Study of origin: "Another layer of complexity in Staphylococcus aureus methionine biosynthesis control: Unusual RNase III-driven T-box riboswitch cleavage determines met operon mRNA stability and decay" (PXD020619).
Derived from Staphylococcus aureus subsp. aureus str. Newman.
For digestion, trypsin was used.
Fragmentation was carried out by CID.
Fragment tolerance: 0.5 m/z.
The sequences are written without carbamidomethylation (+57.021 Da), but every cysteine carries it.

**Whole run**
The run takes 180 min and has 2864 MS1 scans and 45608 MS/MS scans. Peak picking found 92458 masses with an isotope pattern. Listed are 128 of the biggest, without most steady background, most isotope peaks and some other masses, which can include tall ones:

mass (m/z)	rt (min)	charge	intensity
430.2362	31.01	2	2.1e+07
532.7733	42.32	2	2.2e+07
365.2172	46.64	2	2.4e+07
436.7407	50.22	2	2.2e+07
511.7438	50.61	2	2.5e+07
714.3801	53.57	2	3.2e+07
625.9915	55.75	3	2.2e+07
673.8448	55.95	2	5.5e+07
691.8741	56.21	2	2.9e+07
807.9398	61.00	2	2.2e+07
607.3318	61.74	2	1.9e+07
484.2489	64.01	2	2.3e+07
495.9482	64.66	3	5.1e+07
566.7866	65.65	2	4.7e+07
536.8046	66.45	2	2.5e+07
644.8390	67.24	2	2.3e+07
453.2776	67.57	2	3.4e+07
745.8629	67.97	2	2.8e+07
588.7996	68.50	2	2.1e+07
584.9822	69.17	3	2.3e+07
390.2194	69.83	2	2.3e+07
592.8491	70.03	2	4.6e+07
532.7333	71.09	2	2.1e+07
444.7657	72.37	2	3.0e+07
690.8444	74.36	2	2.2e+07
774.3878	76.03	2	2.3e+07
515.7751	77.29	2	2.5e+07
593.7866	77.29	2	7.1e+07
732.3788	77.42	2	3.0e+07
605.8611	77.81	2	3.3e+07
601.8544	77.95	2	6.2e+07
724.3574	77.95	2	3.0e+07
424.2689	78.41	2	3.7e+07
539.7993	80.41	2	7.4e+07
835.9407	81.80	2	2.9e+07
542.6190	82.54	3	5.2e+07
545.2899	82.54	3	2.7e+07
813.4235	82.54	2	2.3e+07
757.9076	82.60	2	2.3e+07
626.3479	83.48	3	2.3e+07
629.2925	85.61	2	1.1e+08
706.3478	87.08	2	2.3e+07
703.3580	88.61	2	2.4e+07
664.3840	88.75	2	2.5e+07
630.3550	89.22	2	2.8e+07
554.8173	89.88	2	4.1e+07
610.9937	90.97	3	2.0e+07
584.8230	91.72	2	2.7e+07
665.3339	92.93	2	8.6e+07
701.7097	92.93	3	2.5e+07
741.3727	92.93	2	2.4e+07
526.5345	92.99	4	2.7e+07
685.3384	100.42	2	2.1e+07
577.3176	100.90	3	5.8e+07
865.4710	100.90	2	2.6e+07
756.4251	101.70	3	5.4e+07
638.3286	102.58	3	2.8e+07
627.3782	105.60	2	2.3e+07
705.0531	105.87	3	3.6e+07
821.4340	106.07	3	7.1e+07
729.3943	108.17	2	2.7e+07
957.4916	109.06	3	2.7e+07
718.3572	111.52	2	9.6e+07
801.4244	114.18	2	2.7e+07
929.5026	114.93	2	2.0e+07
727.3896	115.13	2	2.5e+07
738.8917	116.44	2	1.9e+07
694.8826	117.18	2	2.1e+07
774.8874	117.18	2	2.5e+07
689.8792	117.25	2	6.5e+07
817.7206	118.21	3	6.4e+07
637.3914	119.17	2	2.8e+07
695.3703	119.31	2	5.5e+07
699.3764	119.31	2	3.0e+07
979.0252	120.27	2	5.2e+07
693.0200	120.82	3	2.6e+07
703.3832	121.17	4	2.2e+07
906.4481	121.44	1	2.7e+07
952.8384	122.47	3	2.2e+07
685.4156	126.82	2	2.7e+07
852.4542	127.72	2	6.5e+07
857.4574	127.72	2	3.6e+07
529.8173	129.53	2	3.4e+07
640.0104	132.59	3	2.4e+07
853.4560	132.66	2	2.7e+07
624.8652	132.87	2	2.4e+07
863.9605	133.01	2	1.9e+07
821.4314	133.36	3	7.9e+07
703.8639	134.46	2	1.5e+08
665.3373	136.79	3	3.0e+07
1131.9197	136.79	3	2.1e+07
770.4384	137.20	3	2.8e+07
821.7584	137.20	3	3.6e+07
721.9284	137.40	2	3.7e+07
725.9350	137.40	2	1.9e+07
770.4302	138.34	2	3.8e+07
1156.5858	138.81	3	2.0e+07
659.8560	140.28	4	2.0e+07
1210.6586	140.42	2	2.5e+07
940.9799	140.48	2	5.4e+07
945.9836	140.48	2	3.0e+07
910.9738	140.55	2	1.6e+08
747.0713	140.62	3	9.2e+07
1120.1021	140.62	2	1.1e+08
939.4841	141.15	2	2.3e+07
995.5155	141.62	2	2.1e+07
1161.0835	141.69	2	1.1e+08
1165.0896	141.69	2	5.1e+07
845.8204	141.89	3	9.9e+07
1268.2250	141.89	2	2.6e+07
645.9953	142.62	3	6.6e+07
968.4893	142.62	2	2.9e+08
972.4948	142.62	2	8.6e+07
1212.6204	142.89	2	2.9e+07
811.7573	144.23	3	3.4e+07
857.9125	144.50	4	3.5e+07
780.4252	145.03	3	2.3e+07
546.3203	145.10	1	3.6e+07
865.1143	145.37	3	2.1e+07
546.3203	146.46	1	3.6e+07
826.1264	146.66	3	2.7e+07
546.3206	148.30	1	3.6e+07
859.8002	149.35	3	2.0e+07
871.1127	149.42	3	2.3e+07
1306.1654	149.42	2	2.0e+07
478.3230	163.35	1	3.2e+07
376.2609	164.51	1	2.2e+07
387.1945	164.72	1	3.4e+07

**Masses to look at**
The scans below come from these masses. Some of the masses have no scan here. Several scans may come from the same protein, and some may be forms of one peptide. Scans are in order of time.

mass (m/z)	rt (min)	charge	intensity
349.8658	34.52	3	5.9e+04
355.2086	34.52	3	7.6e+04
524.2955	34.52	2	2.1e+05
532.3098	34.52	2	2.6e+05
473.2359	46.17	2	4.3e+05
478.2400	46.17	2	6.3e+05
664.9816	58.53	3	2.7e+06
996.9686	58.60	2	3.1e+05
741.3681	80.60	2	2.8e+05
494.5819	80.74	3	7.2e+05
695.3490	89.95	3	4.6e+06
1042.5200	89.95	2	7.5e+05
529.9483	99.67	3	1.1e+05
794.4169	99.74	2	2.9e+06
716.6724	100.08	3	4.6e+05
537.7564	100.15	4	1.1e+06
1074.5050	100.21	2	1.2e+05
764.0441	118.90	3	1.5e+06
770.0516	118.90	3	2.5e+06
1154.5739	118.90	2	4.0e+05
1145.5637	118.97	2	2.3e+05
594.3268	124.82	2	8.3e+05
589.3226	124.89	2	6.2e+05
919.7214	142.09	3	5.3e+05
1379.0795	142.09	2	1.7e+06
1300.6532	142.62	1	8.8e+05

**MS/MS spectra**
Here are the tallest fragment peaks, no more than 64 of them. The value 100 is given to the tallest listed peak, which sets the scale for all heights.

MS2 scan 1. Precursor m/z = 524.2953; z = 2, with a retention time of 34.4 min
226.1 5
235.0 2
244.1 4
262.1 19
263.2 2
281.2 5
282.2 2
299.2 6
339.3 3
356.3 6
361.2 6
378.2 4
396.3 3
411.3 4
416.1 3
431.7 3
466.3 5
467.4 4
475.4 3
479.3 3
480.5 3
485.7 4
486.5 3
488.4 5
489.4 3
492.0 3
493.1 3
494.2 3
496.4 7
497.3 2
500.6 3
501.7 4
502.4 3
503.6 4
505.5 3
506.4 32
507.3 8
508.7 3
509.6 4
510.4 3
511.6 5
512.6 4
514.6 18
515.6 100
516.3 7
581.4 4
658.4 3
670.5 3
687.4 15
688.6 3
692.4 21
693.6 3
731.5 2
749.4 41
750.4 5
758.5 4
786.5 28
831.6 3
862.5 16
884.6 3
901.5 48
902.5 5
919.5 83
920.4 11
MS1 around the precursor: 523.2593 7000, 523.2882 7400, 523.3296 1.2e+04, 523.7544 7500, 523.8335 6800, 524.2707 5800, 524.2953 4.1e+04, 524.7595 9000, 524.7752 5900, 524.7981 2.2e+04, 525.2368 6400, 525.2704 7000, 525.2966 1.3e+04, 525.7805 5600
Top hit: KGIGPAYVDK [99%]
Protein: Adenylosuccinate synthetase (purA, P65884)
Peak labels: 262.1: y2 +DK; 361.2: y3 +V; 692.4: y6 +PAY; 749.4: y7 +G; 862.5: y8 +I; 919.5: y9 +G; 299.2: b3 +KGI; 356.3: b4 +G; 687.4: b7 +PAY; 786.5: b8 +V; 901.5: b9 +D; 244.1: y2-H2O; 731.5: y7-H2O; 281.2: b3-H2O; 339.3: b4-NH3; 506.4: b6-H2O; 670.5: b7-NH3; 884.6: b9-NH3; 496.4: a6; 758.5: a8; 515.6: parent-H2O++; 693.6: y6 13C; 750.4: y7 13C; 920.4: y9 13C

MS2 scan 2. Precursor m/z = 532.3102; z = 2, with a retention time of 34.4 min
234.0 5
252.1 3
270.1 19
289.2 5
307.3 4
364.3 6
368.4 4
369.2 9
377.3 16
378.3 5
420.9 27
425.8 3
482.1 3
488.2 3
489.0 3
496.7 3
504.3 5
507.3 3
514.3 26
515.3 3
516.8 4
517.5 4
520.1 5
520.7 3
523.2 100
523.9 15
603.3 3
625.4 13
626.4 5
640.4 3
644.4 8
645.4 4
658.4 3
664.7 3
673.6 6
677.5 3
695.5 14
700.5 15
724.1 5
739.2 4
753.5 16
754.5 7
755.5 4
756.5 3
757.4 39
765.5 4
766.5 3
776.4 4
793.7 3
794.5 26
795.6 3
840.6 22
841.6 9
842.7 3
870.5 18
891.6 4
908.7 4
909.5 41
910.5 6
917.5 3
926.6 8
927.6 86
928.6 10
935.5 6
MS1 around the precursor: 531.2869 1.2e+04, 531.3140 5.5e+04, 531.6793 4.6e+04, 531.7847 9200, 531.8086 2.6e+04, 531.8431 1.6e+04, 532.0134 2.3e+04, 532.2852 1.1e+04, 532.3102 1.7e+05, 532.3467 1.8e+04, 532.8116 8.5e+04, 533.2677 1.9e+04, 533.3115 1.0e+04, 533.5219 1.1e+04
Top hit: K[+8.0142]GIGPAYVDK[+8.0142] [99%]
Protein: Adenylosuccinate synthetase (purA, P65884)
Peak labels: 270.1: y2 +DK[+8.0142]; 369.2: y3 +V; 603.3: y5 +AY; 700.5: y6 +P; 757.4: y7 +G; 870.5: y8 +I; 927.6: y9 +G; 307.3: b3 +K[+8.0142]GI; 364.3: b4 +G; 695.5: b7 +PAY; 794.5: b8 +V; 909.5: b9 +D; 252.1: y2-H2O; 289.2: b3-H2O; 677.5: b7-H2O; 776.4: b8-H2O; 891.6: b9-H2O; 514.3: b6-H2O or y4-H2O; 523.2: parent-H2O++; 795.6: b8 13C; 928.6: y9 13C

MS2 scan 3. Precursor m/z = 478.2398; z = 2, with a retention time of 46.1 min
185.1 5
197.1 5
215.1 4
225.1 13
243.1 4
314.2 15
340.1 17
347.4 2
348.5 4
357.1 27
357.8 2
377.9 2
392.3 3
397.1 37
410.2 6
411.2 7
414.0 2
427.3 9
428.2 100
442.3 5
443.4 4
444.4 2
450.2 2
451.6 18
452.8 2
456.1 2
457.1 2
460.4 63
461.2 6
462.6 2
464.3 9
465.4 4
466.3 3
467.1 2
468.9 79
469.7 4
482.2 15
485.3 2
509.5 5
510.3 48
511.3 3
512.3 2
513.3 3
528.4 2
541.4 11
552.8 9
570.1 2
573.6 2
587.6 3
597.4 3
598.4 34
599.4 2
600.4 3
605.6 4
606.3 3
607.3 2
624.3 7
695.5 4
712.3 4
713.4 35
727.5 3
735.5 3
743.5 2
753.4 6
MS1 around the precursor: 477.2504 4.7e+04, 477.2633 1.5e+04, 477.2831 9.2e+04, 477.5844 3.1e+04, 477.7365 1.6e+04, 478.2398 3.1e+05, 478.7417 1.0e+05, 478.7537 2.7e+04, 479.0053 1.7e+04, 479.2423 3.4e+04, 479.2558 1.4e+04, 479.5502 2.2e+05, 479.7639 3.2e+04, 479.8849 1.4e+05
Top hit: ELDGLNER[+10.0083] [99%]
Protein: Adenylosuccinate synthetase (purA, P65884)
Peak labels: 185.1: y1 +R[+10.0083]; 314.2: y2 +E; 428.2: y3 +N; 541.4: y4 +L; 598.4: y5 +G; 713.4: y6 +D; 357.1: y6++; 243.1: b2 +EL; 528.4: b5 +DGL; 410.2: y3-H2O; 411.2: y3-NH3; 225.1: b2-H2O; 340.1: b3-H2O; 397.1: b4-H2O; 510.3: b5-H2O; 624.3: b6-H2O; 753.4: b7-H2O; 215.1: a2; 468.9: parent-H2O++; 511.3: b5-H2O 13C; 599.4: y5 13C

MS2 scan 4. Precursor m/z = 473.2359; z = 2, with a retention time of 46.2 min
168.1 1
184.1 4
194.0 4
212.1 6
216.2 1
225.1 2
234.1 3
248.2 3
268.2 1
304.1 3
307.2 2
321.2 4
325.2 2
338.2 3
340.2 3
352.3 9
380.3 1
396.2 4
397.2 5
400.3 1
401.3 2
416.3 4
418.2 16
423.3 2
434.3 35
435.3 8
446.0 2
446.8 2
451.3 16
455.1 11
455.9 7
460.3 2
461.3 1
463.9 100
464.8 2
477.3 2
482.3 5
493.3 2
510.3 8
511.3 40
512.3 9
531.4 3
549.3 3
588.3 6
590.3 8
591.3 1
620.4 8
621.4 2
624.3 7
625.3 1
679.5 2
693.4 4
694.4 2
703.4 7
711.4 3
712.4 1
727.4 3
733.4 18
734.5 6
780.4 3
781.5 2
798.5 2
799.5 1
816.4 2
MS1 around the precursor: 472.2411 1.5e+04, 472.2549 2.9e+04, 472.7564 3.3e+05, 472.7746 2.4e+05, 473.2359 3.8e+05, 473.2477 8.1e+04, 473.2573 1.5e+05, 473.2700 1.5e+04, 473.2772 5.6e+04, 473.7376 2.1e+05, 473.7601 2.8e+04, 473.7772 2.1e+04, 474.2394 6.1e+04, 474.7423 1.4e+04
Against scan 3, the neutral mass is about 10.01 Da lighter. Moved by the same mass: that scan's y2 to 304.1, y3 to 418.2, y4 to 531.4, y5 to 588.3, y6 to 703.4.
Top hit: ELDGLNER [99%]
Protein: Adenylosuccinate synthetase (purA, P65884)
Peak labels: 304.1: y2 +ER; 418.2: y3 +N; 531.4: y4 +L; 588.3: y5 +G; 703.4: y6 +D; 352.3: y6++; 816.4: y7 +L; 798.5: y7-H2O; 340.2: b3-H2O; 397.2: b4-H2O; 510.3: b5-H2O; 624.3: b6-H2O; 463.9: parent-H2O++

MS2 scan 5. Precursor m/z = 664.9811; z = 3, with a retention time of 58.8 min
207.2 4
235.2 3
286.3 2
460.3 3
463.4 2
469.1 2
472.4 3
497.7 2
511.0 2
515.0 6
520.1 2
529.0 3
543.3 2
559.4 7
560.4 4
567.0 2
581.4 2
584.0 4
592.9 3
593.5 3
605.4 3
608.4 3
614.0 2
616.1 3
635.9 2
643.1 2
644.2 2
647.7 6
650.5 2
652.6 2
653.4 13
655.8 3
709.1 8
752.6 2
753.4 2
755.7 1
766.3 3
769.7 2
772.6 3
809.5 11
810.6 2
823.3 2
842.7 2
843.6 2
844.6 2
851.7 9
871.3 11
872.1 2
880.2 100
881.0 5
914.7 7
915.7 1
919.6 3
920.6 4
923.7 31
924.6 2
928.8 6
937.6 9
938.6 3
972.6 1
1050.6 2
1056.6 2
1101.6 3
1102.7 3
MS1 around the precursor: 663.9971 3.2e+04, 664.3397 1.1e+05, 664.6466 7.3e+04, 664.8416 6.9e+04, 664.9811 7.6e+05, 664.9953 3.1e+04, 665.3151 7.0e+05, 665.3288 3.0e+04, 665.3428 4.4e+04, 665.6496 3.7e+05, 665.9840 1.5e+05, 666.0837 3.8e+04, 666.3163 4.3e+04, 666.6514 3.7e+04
Top hit: FSGGNNAGHTIQFGGETYK[+8.0142] [99%]
Protein: Adenylosuccinate synthetase (purA, P65884)
Peak labels: 605.4: y5; 809.5: y7 +FG; 937.6: y8 +Q; 1050.6: y9 +I; 709.1: y13++; 766.3: y14++ +N; 823.3: y15++ +N; 851.7: y16++ +G; 880.2: y17++ +G; 923.7: y18++ +S; 235.2: b2 +FS; 472.4: b10++; 1056.6: b11 +I; 529.0: b11++; 592.9: b12++ +Q; 919.6: y8-H2O; 559.4: b6-H2O; 207.2: a2; 871.3: y17-H2O++ or y17-NH3++; 810.6: y7 13C; 938.6: y8 13C

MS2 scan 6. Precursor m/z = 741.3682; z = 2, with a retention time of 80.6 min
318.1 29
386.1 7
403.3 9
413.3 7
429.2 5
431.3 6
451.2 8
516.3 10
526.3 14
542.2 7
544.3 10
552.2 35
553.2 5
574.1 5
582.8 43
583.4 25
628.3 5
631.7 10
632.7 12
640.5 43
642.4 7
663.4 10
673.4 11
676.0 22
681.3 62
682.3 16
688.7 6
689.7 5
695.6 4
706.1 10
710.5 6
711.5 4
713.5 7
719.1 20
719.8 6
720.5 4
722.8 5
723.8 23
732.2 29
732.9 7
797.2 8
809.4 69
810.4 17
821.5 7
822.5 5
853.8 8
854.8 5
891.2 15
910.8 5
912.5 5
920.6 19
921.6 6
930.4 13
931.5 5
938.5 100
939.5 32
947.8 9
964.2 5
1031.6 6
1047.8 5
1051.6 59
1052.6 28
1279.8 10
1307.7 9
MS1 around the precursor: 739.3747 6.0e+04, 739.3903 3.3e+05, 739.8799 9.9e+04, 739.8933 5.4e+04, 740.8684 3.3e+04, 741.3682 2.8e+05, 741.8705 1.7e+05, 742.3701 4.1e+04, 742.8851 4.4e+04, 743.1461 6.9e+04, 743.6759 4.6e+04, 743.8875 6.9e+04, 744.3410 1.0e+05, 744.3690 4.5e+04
Top hit: MADLLEKETFER [99%]
Protein: Adenylosuccinate synthetase (purA, P65884)
Peak labels: 451.2: y3 +FER; 552.2: y4 +T; 681.3: y5 +E; 809.4: y6 +K; 938.5: y7 +E; 1051.6: y8 +L; 582.8: y9++ +L; 1279.8: y10 +D; 640.5: y10++; 676.0: y11++ +A; 318.1: b3 +MAD; 431.3: b4 +L; 544.3: b5 +L; 673.4: b6 +E; 930.4: b8 +KE; 1031.6: b9 +T; 1307.7: b11 +FE; 413.3: b4-H2O; 526.3: b5-H2O; 912.5: b8-H2O; 403.3: a4; 516.3: a5; 732.2: parent-H2O++; 553.2: y4 13C; 682.3: y5 13C; 810.4: y6 13C; 931.5: b8 13C; 939.5: y7 13C; 1052.6: y8 13C

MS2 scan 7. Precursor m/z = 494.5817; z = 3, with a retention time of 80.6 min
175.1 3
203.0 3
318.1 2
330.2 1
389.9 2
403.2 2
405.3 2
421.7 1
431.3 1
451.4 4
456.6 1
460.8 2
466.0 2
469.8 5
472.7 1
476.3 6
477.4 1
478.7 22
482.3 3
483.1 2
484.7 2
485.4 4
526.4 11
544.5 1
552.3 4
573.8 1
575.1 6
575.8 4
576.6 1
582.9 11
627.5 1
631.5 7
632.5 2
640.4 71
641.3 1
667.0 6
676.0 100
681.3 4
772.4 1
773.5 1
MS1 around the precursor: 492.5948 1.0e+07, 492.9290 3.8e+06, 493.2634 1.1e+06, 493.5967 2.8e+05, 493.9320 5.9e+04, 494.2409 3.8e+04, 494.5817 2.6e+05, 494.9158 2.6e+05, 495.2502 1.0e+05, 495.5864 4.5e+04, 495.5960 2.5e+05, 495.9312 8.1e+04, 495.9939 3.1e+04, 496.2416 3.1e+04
Same neutral mass as scan 6, at another charge and at about the same time. Shared peaks include scan 6's b3, y3, y4, y5, y9++, y10++ and y11++.
Top hit: MADLLEKETFER [99%]
Protein: Adenylosuccinate synthetase (purA, P65884)
Peak labels: 451.4: y3 +FER; 552.3: y4 +T; 681.3: y5 +E; 469.8: y7++ +EK; 526.4: y8++ +L; 582.9: y9++ +L; 640.4: y10++ +D; 676.0: y11++ +A; 203.0: b2 +MA; 318.1: b3 +D; 460.8: y7-H2O++

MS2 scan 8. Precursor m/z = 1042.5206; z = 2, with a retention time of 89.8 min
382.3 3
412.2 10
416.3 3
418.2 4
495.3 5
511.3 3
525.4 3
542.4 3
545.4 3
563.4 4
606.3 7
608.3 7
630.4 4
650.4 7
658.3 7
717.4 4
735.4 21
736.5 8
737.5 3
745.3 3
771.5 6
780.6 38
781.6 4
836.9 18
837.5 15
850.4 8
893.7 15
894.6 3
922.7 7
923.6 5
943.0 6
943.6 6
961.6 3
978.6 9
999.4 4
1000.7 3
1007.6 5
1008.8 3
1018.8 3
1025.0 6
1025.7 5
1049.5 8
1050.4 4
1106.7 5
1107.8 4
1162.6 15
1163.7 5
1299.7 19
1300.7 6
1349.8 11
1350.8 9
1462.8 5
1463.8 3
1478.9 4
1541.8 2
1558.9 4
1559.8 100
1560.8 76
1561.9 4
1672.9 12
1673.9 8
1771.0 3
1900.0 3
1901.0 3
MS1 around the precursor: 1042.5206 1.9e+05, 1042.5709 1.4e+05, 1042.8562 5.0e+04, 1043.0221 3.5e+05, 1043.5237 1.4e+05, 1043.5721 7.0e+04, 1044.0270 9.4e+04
Top hit: AQVILPYHLAQDEYEER[+10.0083] [99%]
Protein: Adenylosuccinate synthetase (purA, P65884)
Peak labels: 606.3: y4; 735.4: y5 +E; 850.4: y6 +D; 978.6: y7 +Q; 1049.5: y8 +A; 1162.6: y9 +L; 1299.7: y10 +H; 650.4: y10++; 1462.8: y11 +Y; 1559.8: y12 +P; 780.6: y12++; 1672.9: y13 +L; 836.9: y13++; 893.7: y14++ +I; 943.0: y15++ +V; 412.2: b4; 922.7: b8; 1106.7: b10 +LA; 1349.8: b12 +QD; 1478.9: b13 +E; 1771.0: b15 +YE; 1900.0: b16 +E; 717.4: y5-H2O; 1541.8: y12-H2O; 1018.8: b9-NH3; 736.5: y5 13C; 923.6: b8 13C; 1050.4: y8 13C; 1107.8: b10 13C; 1163.7: y9 13C; 1300.7: y10 13C; 1350.8: b12 13C; 1463.8: y11 13C; 1560.8: y12 13C; 1673.9: y13 13C; 1901.0: b16 13C

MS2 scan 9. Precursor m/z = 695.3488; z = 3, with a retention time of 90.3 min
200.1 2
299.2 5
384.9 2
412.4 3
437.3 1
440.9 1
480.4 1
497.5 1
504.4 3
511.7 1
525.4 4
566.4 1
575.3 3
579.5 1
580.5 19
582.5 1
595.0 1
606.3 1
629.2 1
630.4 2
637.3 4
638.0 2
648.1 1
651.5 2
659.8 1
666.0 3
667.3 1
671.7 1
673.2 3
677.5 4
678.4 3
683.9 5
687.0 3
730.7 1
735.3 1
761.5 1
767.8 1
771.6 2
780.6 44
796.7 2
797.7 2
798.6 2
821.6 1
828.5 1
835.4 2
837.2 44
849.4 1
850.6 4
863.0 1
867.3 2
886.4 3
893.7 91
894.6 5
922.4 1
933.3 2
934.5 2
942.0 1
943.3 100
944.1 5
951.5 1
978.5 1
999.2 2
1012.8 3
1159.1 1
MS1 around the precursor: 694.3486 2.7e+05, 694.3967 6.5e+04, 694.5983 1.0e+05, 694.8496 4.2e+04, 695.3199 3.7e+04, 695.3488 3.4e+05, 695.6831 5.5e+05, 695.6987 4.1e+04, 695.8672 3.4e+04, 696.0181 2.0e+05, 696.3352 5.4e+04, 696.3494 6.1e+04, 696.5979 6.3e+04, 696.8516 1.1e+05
The same neutral mass as scan 8, at another charge. The peaks in common include scan 8's b4, y6, y12++, y13++, y14++ and y15++.
Top hit: AQVILPYHLAQDEYEER[+10.0083] [99%]
Protein: Adenylosuccinate synthetase (purA, P65884)
Peak labels: 850.6: y6; 780.6: y12++; 837.2: y13++ +L; 893.7: y14++ +I; 943.3: y15++ +V; 299.2: b3 +AQV; 412.4: b4 +I

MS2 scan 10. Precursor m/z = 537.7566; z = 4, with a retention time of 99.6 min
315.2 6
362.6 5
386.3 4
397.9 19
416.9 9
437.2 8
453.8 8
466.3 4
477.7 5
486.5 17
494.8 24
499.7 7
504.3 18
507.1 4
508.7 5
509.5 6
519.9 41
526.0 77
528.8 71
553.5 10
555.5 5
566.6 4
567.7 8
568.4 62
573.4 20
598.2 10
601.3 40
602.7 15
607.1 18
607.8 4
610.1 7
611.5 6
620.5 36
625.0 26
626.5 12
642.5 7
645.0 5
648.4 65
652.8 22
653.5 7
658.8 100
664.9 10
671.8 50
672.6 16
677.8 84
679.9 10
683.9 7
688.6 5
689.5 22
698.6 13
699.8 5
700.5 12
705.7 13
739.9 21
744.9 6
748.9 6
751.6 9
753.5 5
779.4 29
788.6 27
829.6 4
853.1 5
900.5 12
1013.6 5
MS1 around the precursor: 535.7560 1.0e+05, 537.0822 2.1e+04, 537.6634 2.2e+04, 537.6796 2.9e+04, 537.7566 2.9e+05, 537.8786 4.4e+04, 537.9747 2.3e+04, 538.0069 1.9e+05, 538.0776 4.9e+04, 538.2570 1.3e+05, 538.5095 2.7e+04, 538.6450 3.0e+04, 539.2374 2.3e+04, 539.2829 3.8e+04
Top hit: VGDGPFPTELFDEDGHHIR[+10.0083] [99%]
Protein: Adenylosuccinate synthetase (purA, P65884)
Peak labels: 315.2: y5++; 437.2: y7++ +ED; 494.8: y8++ +D; 568.4: y9++ +F; 625.0: y10++ +L; 689.5: y11++ +E; 739.9: y12++ +T; 788.6: y13++ +P; 526.0: y13+++; 626.5: y16+++ +GPF; 664.9: y17+++ +D; 573.4: b6; 900.5: b9 +PTE; 1013.6: b10 +L; 751.6: b14-H2O++

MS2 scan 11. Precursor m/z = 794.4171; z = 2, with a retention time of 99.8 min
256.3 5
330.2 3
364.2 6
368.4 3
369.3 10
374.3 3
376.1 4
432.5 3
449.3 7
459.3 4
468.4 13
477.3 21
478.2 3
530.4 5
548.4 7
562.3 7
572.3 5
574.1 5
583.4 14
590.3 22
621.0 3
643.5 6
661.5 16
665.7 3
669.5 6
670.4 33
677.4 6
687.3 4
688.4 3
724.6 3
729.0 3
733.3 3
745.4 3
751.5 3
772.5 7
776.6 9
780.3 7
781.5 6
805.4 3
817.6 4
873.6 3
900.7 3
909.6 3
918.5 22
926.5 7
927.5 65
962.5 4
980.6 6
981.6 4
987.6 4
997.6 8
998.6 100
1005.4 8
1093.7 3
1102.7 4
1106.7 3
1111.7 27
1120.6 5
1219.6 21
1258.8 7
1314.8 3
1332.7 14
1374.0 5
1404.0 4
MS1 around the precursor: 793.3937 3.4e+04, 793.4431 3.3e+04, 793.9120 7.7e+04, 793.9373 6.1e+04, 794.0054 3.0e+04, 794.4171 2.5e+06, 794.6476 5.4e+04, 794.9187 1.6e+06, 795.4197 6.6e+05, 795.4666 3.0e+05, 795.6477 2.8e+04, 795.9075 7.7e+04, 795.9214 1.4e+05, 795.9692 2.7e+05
Top hit: ITDFLAEQSDVIAR[+10.0083] [99%]
Protein: Adenylosuccinate synthetase (purA, P65884)
Peak labels: 256.3: y2 +AR[+10.0083]; 369.3: y3 +I; 468.4: y4 +V; 583.4: y5 +D; 670.4: y6 +S; 927.5: y8 +EQ; 998.6: y9 +A; 1111.7: y10 +L; 1258.8: y11 +F; 330.2: b3 +ITD; 477.3: b4 +F; 590.3: b5 +L; 661.5: b6 +A; 918.5: b8 +EQ; 1120.6: b10 +SD; 1219.6: b11 +V; 1332.7: b12 +I; 909.6: y8-H2O; 980.6: y9-H2O; 1093.7: y10-H2O; 459.3: b4-H2O; 572.3: b5-H2O; 643.5: b6-H2O; 772.5: b7-H2O; 987.6: b9-H2O; 1102.7: b10-H2O; 1314.8: b12-H2O; 449.3: a4; 562.3: a5; 478.2: b4 13C

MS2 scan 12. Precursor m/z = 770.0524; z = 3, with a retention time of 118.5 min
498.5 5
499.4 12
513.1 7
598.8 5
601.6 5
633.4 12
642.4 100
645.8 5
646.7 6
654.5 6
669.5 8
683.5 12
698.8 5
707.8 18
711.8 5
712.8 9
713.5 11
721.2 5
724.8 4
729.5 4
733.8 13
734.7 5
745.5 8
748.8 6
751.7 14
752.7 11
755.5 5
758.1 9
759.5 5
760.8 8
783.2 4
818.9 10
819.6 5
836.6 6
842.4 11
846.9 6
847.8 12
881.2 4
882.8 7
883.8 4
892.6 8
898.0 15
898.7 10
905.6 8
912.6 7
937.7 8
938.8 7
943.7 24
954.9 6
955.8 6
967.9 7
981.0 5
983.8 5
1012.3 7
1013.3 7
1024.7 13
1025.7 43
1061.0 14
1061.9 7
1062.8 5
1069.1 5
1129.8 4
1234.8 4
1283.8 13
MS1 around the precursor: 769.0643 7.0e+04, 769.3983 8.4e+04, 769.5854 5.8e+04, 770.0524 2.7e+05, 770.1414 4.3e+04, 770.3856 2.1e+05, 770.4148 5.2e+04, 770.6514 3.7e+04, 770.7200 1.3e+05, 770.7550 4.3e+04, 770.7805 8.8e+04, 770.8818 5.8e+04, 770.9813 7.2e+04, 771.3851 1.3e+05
Top hit: CK[+8.0142]PIFEELPGWTEDVTNVR[+10.0083] [99%]
Protein: a variant or close relative of Adenylosuccinate synthetase (purA, P65884)
Peak labels: 499.4: y4; 713.5: y6 +DV; 842.4: y7 +E; 943.7: y8 +T; 1129.8: y9 +W; 1283.8: y11 +PG; 642.4: y11++; 654.5: b5; 912.6: b7 +EE; 1025.7: b8 +L; 683.5: b11++ +PGW; 733.8: b12++ +T; 905.6: b15++ +EDV; 1013.3: b17++ +TN; 633.4: y11-H2O++; 892.6: y15-H2O++

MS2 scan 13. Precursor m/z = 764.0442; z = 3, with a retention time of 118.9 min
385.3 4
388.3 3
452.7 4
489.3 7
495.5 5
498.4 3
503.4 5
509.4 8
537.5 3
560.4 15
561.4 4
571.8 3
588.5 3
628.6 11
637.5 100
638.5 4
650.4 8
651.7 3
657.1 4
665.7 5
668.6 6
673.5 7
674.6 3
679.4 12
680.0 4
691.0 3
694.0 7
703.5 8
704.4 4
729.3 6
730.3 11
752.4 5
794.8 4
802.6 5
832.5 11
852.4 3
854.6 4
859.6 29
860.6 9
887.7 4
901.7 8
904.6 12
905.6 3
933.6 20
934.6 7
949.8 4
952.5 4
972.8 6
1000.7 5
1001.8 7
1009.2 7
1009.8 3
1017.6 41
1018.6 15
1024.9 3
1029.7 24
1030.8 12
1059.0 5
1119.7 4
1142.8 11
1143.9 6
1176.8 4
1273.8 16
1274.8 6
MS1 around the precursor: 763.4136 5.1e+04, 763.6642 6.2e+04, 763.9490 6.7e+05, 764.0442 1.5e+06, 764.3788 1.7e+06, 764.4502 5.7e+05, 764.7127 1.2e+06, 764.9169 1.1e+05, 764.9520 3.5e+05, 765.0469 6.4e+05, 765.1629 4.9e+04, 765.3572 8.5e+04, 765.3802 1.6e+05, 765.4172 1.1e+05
Top hit: CKPIFEELPGWTEDVTNVR [99%]
Protein: a variant or close relative of Adenylosuccinate synthetase (purA, P65884)
Peak labels: 388.3: y3 +NVR; 489.3: y4 +T; 588.5: y5 +V; 703.5: y6 +D; 832.5: y7 +E; 933.6: y8 +T; 1119.7: y9 +W; 560.4: y9++; 1273.8: y11 +PG; 637.5: y11++; 694.0: y12++ +L; 1001.8: y17++; 904.6: b7; 1017.6: b8 +L; 509.4: b8++; 679.4: b11++ +PGW; 730.3: b12++ +T; 1009.2: b17++; 628.6: y11-H2O++; 704.4: y6 13C; 905.6: b7 13C; 934.6: y8 13C; 1018.6: b8 13C; 1274.8: y11 13C

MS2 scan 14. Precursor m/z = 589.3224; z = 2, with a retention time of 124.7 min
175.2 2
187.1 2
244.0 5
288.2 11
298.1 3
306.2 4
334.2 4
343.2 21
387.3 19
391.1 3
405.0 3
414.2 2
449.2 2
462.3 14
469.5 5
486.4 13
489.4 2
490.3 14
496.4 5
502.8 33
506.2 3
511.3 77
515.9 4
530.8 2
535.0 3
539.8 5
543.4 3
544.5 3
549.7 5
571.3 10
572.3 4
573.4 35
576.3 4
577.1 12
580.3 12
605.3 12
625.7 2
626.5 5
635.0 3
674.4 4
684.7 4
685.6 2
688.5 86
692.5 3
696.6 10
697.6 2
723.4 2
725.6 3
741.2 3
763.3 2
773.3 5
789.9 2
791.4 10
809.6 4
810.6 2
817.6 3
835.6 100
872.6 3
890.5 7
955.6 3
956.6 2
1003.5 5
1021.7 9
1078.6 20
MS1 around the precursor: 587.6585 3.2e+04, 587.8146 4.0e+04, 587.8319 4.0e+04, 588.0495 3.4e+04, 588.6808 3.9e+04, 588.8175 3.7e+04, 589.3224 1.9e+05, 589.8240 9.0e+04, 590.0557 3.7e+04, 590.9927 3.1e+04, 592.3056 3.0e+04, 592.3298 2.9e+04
Top hit: VGWFDSVVLR [99%]
Protein: Adenylosuccinate synthetase (purA, P65884)
Peak labels: 175.2: y1 +R; 288.2: y2 +L; 387.3: y3 +V; 486.4: y4 +V; 573.4: y5 +S; 688.5: y6 +D; 835.6: y7 +F; 1021.7: y8 +W; 511.3: y8++; 1078.6: y9 +G; 539.8: y9++; 343.2: b3 +VGW; 490.3: b4 +F; 605.3: b5 +D; 692.5: b6 +S; 791.4: b7 +V; 890.5: b8 +V; 817.6: y7-H2O; 674.4: b6-H2O; 773.3: b7-H2O; 872.6: b8-H2O; 462.3: a4; 580.3: parent-H2O++

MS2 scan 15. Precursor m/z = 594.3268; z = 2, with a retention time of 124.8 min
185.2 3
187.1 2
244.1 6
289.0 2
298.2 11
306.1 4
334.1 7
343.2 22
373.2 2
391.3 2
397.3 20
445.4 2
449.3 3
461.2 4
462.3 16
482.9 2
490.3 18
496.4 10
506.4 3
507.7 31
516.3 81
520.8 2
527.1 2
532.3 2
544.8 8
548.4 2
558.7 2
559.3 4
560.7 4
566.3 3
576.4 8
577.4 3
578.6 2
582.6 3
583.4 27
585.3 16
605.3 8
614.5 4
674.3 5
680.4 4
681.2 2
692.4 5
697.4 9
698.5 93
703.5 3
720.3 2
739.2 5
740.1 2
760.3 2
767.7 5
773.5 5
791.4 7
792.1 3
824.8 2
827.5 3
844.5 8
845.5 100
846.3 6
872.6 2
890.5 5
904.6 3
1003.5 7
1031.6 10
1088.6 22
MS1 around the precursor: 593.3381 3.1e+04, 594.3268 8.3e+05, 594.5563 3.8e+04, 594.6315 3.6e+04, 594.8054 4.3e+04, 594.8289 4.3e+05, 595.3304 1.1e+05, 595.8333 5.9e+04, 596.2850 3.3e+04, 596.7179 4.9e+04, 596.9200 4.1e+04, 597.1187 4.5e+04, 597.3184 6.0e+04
Compared with scan 14, the neutral mass is about 10.01 Da heavier. Shared peaks include that scan's b3, b4, b5, b6, b7 and b8. Moved by the same mass: scan 14's y1 to 185.2, y2 to 298.2, y3 to 397.3, y4 to 496.4, y5 to 583.4.
Top hit: VGWFDSVVLR[+10.0083] [99%]
Protein: Adenylosuccinate synthetase (purA, P65884)
Peak labels: 185.2: y1 +R[+10.0083]; 298.2: y2 +L; 397.3: y3 +V; 496.4: y4 +V; 583.4: y5 +S; 698.5: y6 +D; 845.5: y7 +F; 1031.6: y8 +W; 516.3: y8++; 1088.6: y9 +G; 544.8: y9++; 343.2: b3 +VGW; 490.3: b4 +F; 605.3: b5 +D; 692.4: b6 +S; 791.4: b7 +V; 890.5: b8 +V; 1003.5: b9 +L; 566.3: y5-NH3; 680.4: y6-H2O; 827.5: y7-H2O; 674.3: b6-H2O; 773.5: b7-H2O; 462.3: a4; 585.3: parent-H2O++; 681.2: y6-H2O 13C

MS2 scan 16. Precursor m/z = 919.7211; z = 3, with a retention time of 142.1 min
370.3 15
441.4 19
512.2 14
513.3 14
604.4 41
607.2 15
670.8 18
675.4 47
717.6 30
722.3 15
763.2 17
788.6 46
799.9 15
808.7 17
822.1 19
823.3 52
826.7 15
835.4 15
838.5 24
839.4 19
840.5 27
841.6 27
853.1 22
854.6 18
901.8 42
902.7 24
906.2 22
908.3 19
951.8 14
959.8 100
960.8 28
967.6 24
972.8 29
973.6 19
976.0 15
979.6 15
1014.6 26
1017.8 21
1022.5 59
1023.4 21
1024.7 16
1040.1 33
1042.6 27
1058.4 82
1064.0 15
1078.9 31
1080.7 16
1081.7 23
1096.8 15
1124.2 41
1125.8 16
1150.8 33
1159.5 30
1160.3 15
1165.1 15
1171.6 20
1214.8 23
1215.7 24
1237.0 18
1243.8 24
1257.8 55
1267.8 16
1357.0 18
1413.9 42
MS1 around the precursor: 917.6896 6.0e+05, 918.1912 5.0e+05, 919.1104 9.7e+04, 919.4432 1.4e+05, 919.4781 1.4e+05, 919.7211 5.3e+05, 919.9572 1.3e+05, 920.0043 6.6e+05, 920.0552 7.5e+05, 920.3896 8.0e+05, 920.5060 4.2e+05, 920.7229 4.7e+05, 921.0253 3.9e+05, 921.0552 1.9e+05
Top hit: GMFNETCPSFDDIFEEYYAAGQR[+10.0083] [99%]
Protein: Adenylosuccinate synthetase (purA, P65884)
Peak labels: 370.3: y3 +GQR[+10.0083]; 441.4: y4 +A; 675.4: y6 +YA; 838.5: y7 +Y; 967.6: y8 +E; 1096.8: y9 +E; 1243.8: y10 +F; 959.8: y16++; 840.5: b7; 1171.6: b10 +PSF

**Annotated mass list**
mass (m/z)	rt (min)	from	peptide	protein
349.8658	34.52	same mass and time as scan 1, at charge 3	KGIGPAYVDK	purA
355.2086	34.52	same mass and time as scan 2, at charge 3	K[+8.0142]GIGPAYVDK[+8.0142]	purA
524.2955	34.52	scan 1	KGIGPAYVDK	purA
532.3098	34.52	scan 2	K[+8.0142]GIGPAYVDK[+8.0142]	purA
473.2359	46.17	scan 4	ELDGLNER	purA
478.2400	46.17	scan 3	ELDGLNER[+10.0083]	purA
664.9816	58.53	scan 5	FSGGNNAGHTIQFGGETYK[+8.0142]	purA
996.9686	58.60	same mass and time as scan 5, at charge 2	FSGGNNAGHTIQFGGETYK[+8.0142]	purA
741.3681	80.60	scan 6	MADLLEKETFER	purA
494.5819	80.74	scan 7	MADLLEKETFER	purA
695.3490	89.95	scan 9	AQVILPYHLAQDEYEER[+10.0083]	purA
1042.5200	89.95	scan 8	AQVILPYHLAQDEYEER[+10.0083]	purA
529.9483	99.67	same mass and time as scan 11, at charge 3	ITDFLAEQSDVIAR[+10.0083]	purA
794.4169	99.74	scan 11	ITDFLAEQSDVIAR[+10.0083]	purA
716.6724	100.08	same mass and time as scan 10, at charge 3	VGDGPFPTELFDEDGHHIR[+10.0083]	purA
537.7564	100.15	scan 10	VGDGPFPTELFDEDGHHIR[+10.0083]	purA
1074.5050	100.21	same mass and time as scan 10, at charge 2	VGDGPFPTELFDEDGHHIR[+10.0083]	purA
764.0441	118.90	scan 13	CKPIFEELPGWTEDVTNVR	a variant or close relative of purA
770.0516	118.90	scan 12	CK[+8.0142]PIFEELPGWTEDVTNVR[+10.0083]	a variant or close relative of purA
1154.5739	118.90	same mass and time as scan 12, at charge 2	CK[+8.0142]PIFEELPGWTEDVTNVR[+10.0083]	a variant or close relative of purA
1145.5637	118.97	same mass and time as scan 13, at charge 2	CKPIFEELPGWTEDVTNVR	a variant or close relative of purA
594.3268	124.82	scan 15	VGWFDSVVLR[+10.0083]	purA
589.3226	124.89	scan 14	VGWFDSVVLR	purA
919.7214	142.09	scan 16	GMFNETCPSFDDIFEEYYAAGQR[+10.0083]	purA
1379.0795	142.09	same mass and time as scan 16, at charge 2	GMFNETCPSFDDIFEEYYAAGQR[+10.0083]	purA
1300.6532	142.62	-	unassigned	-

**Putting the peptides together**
- Scans 1, 2, 3, 4, 5, 6, 7, 8, 9, 10, 11, 12, 13, 14, 15 and 16: 10 peptides of Adenylosuccinate synthetase (purA, P65884) or of its close relatives.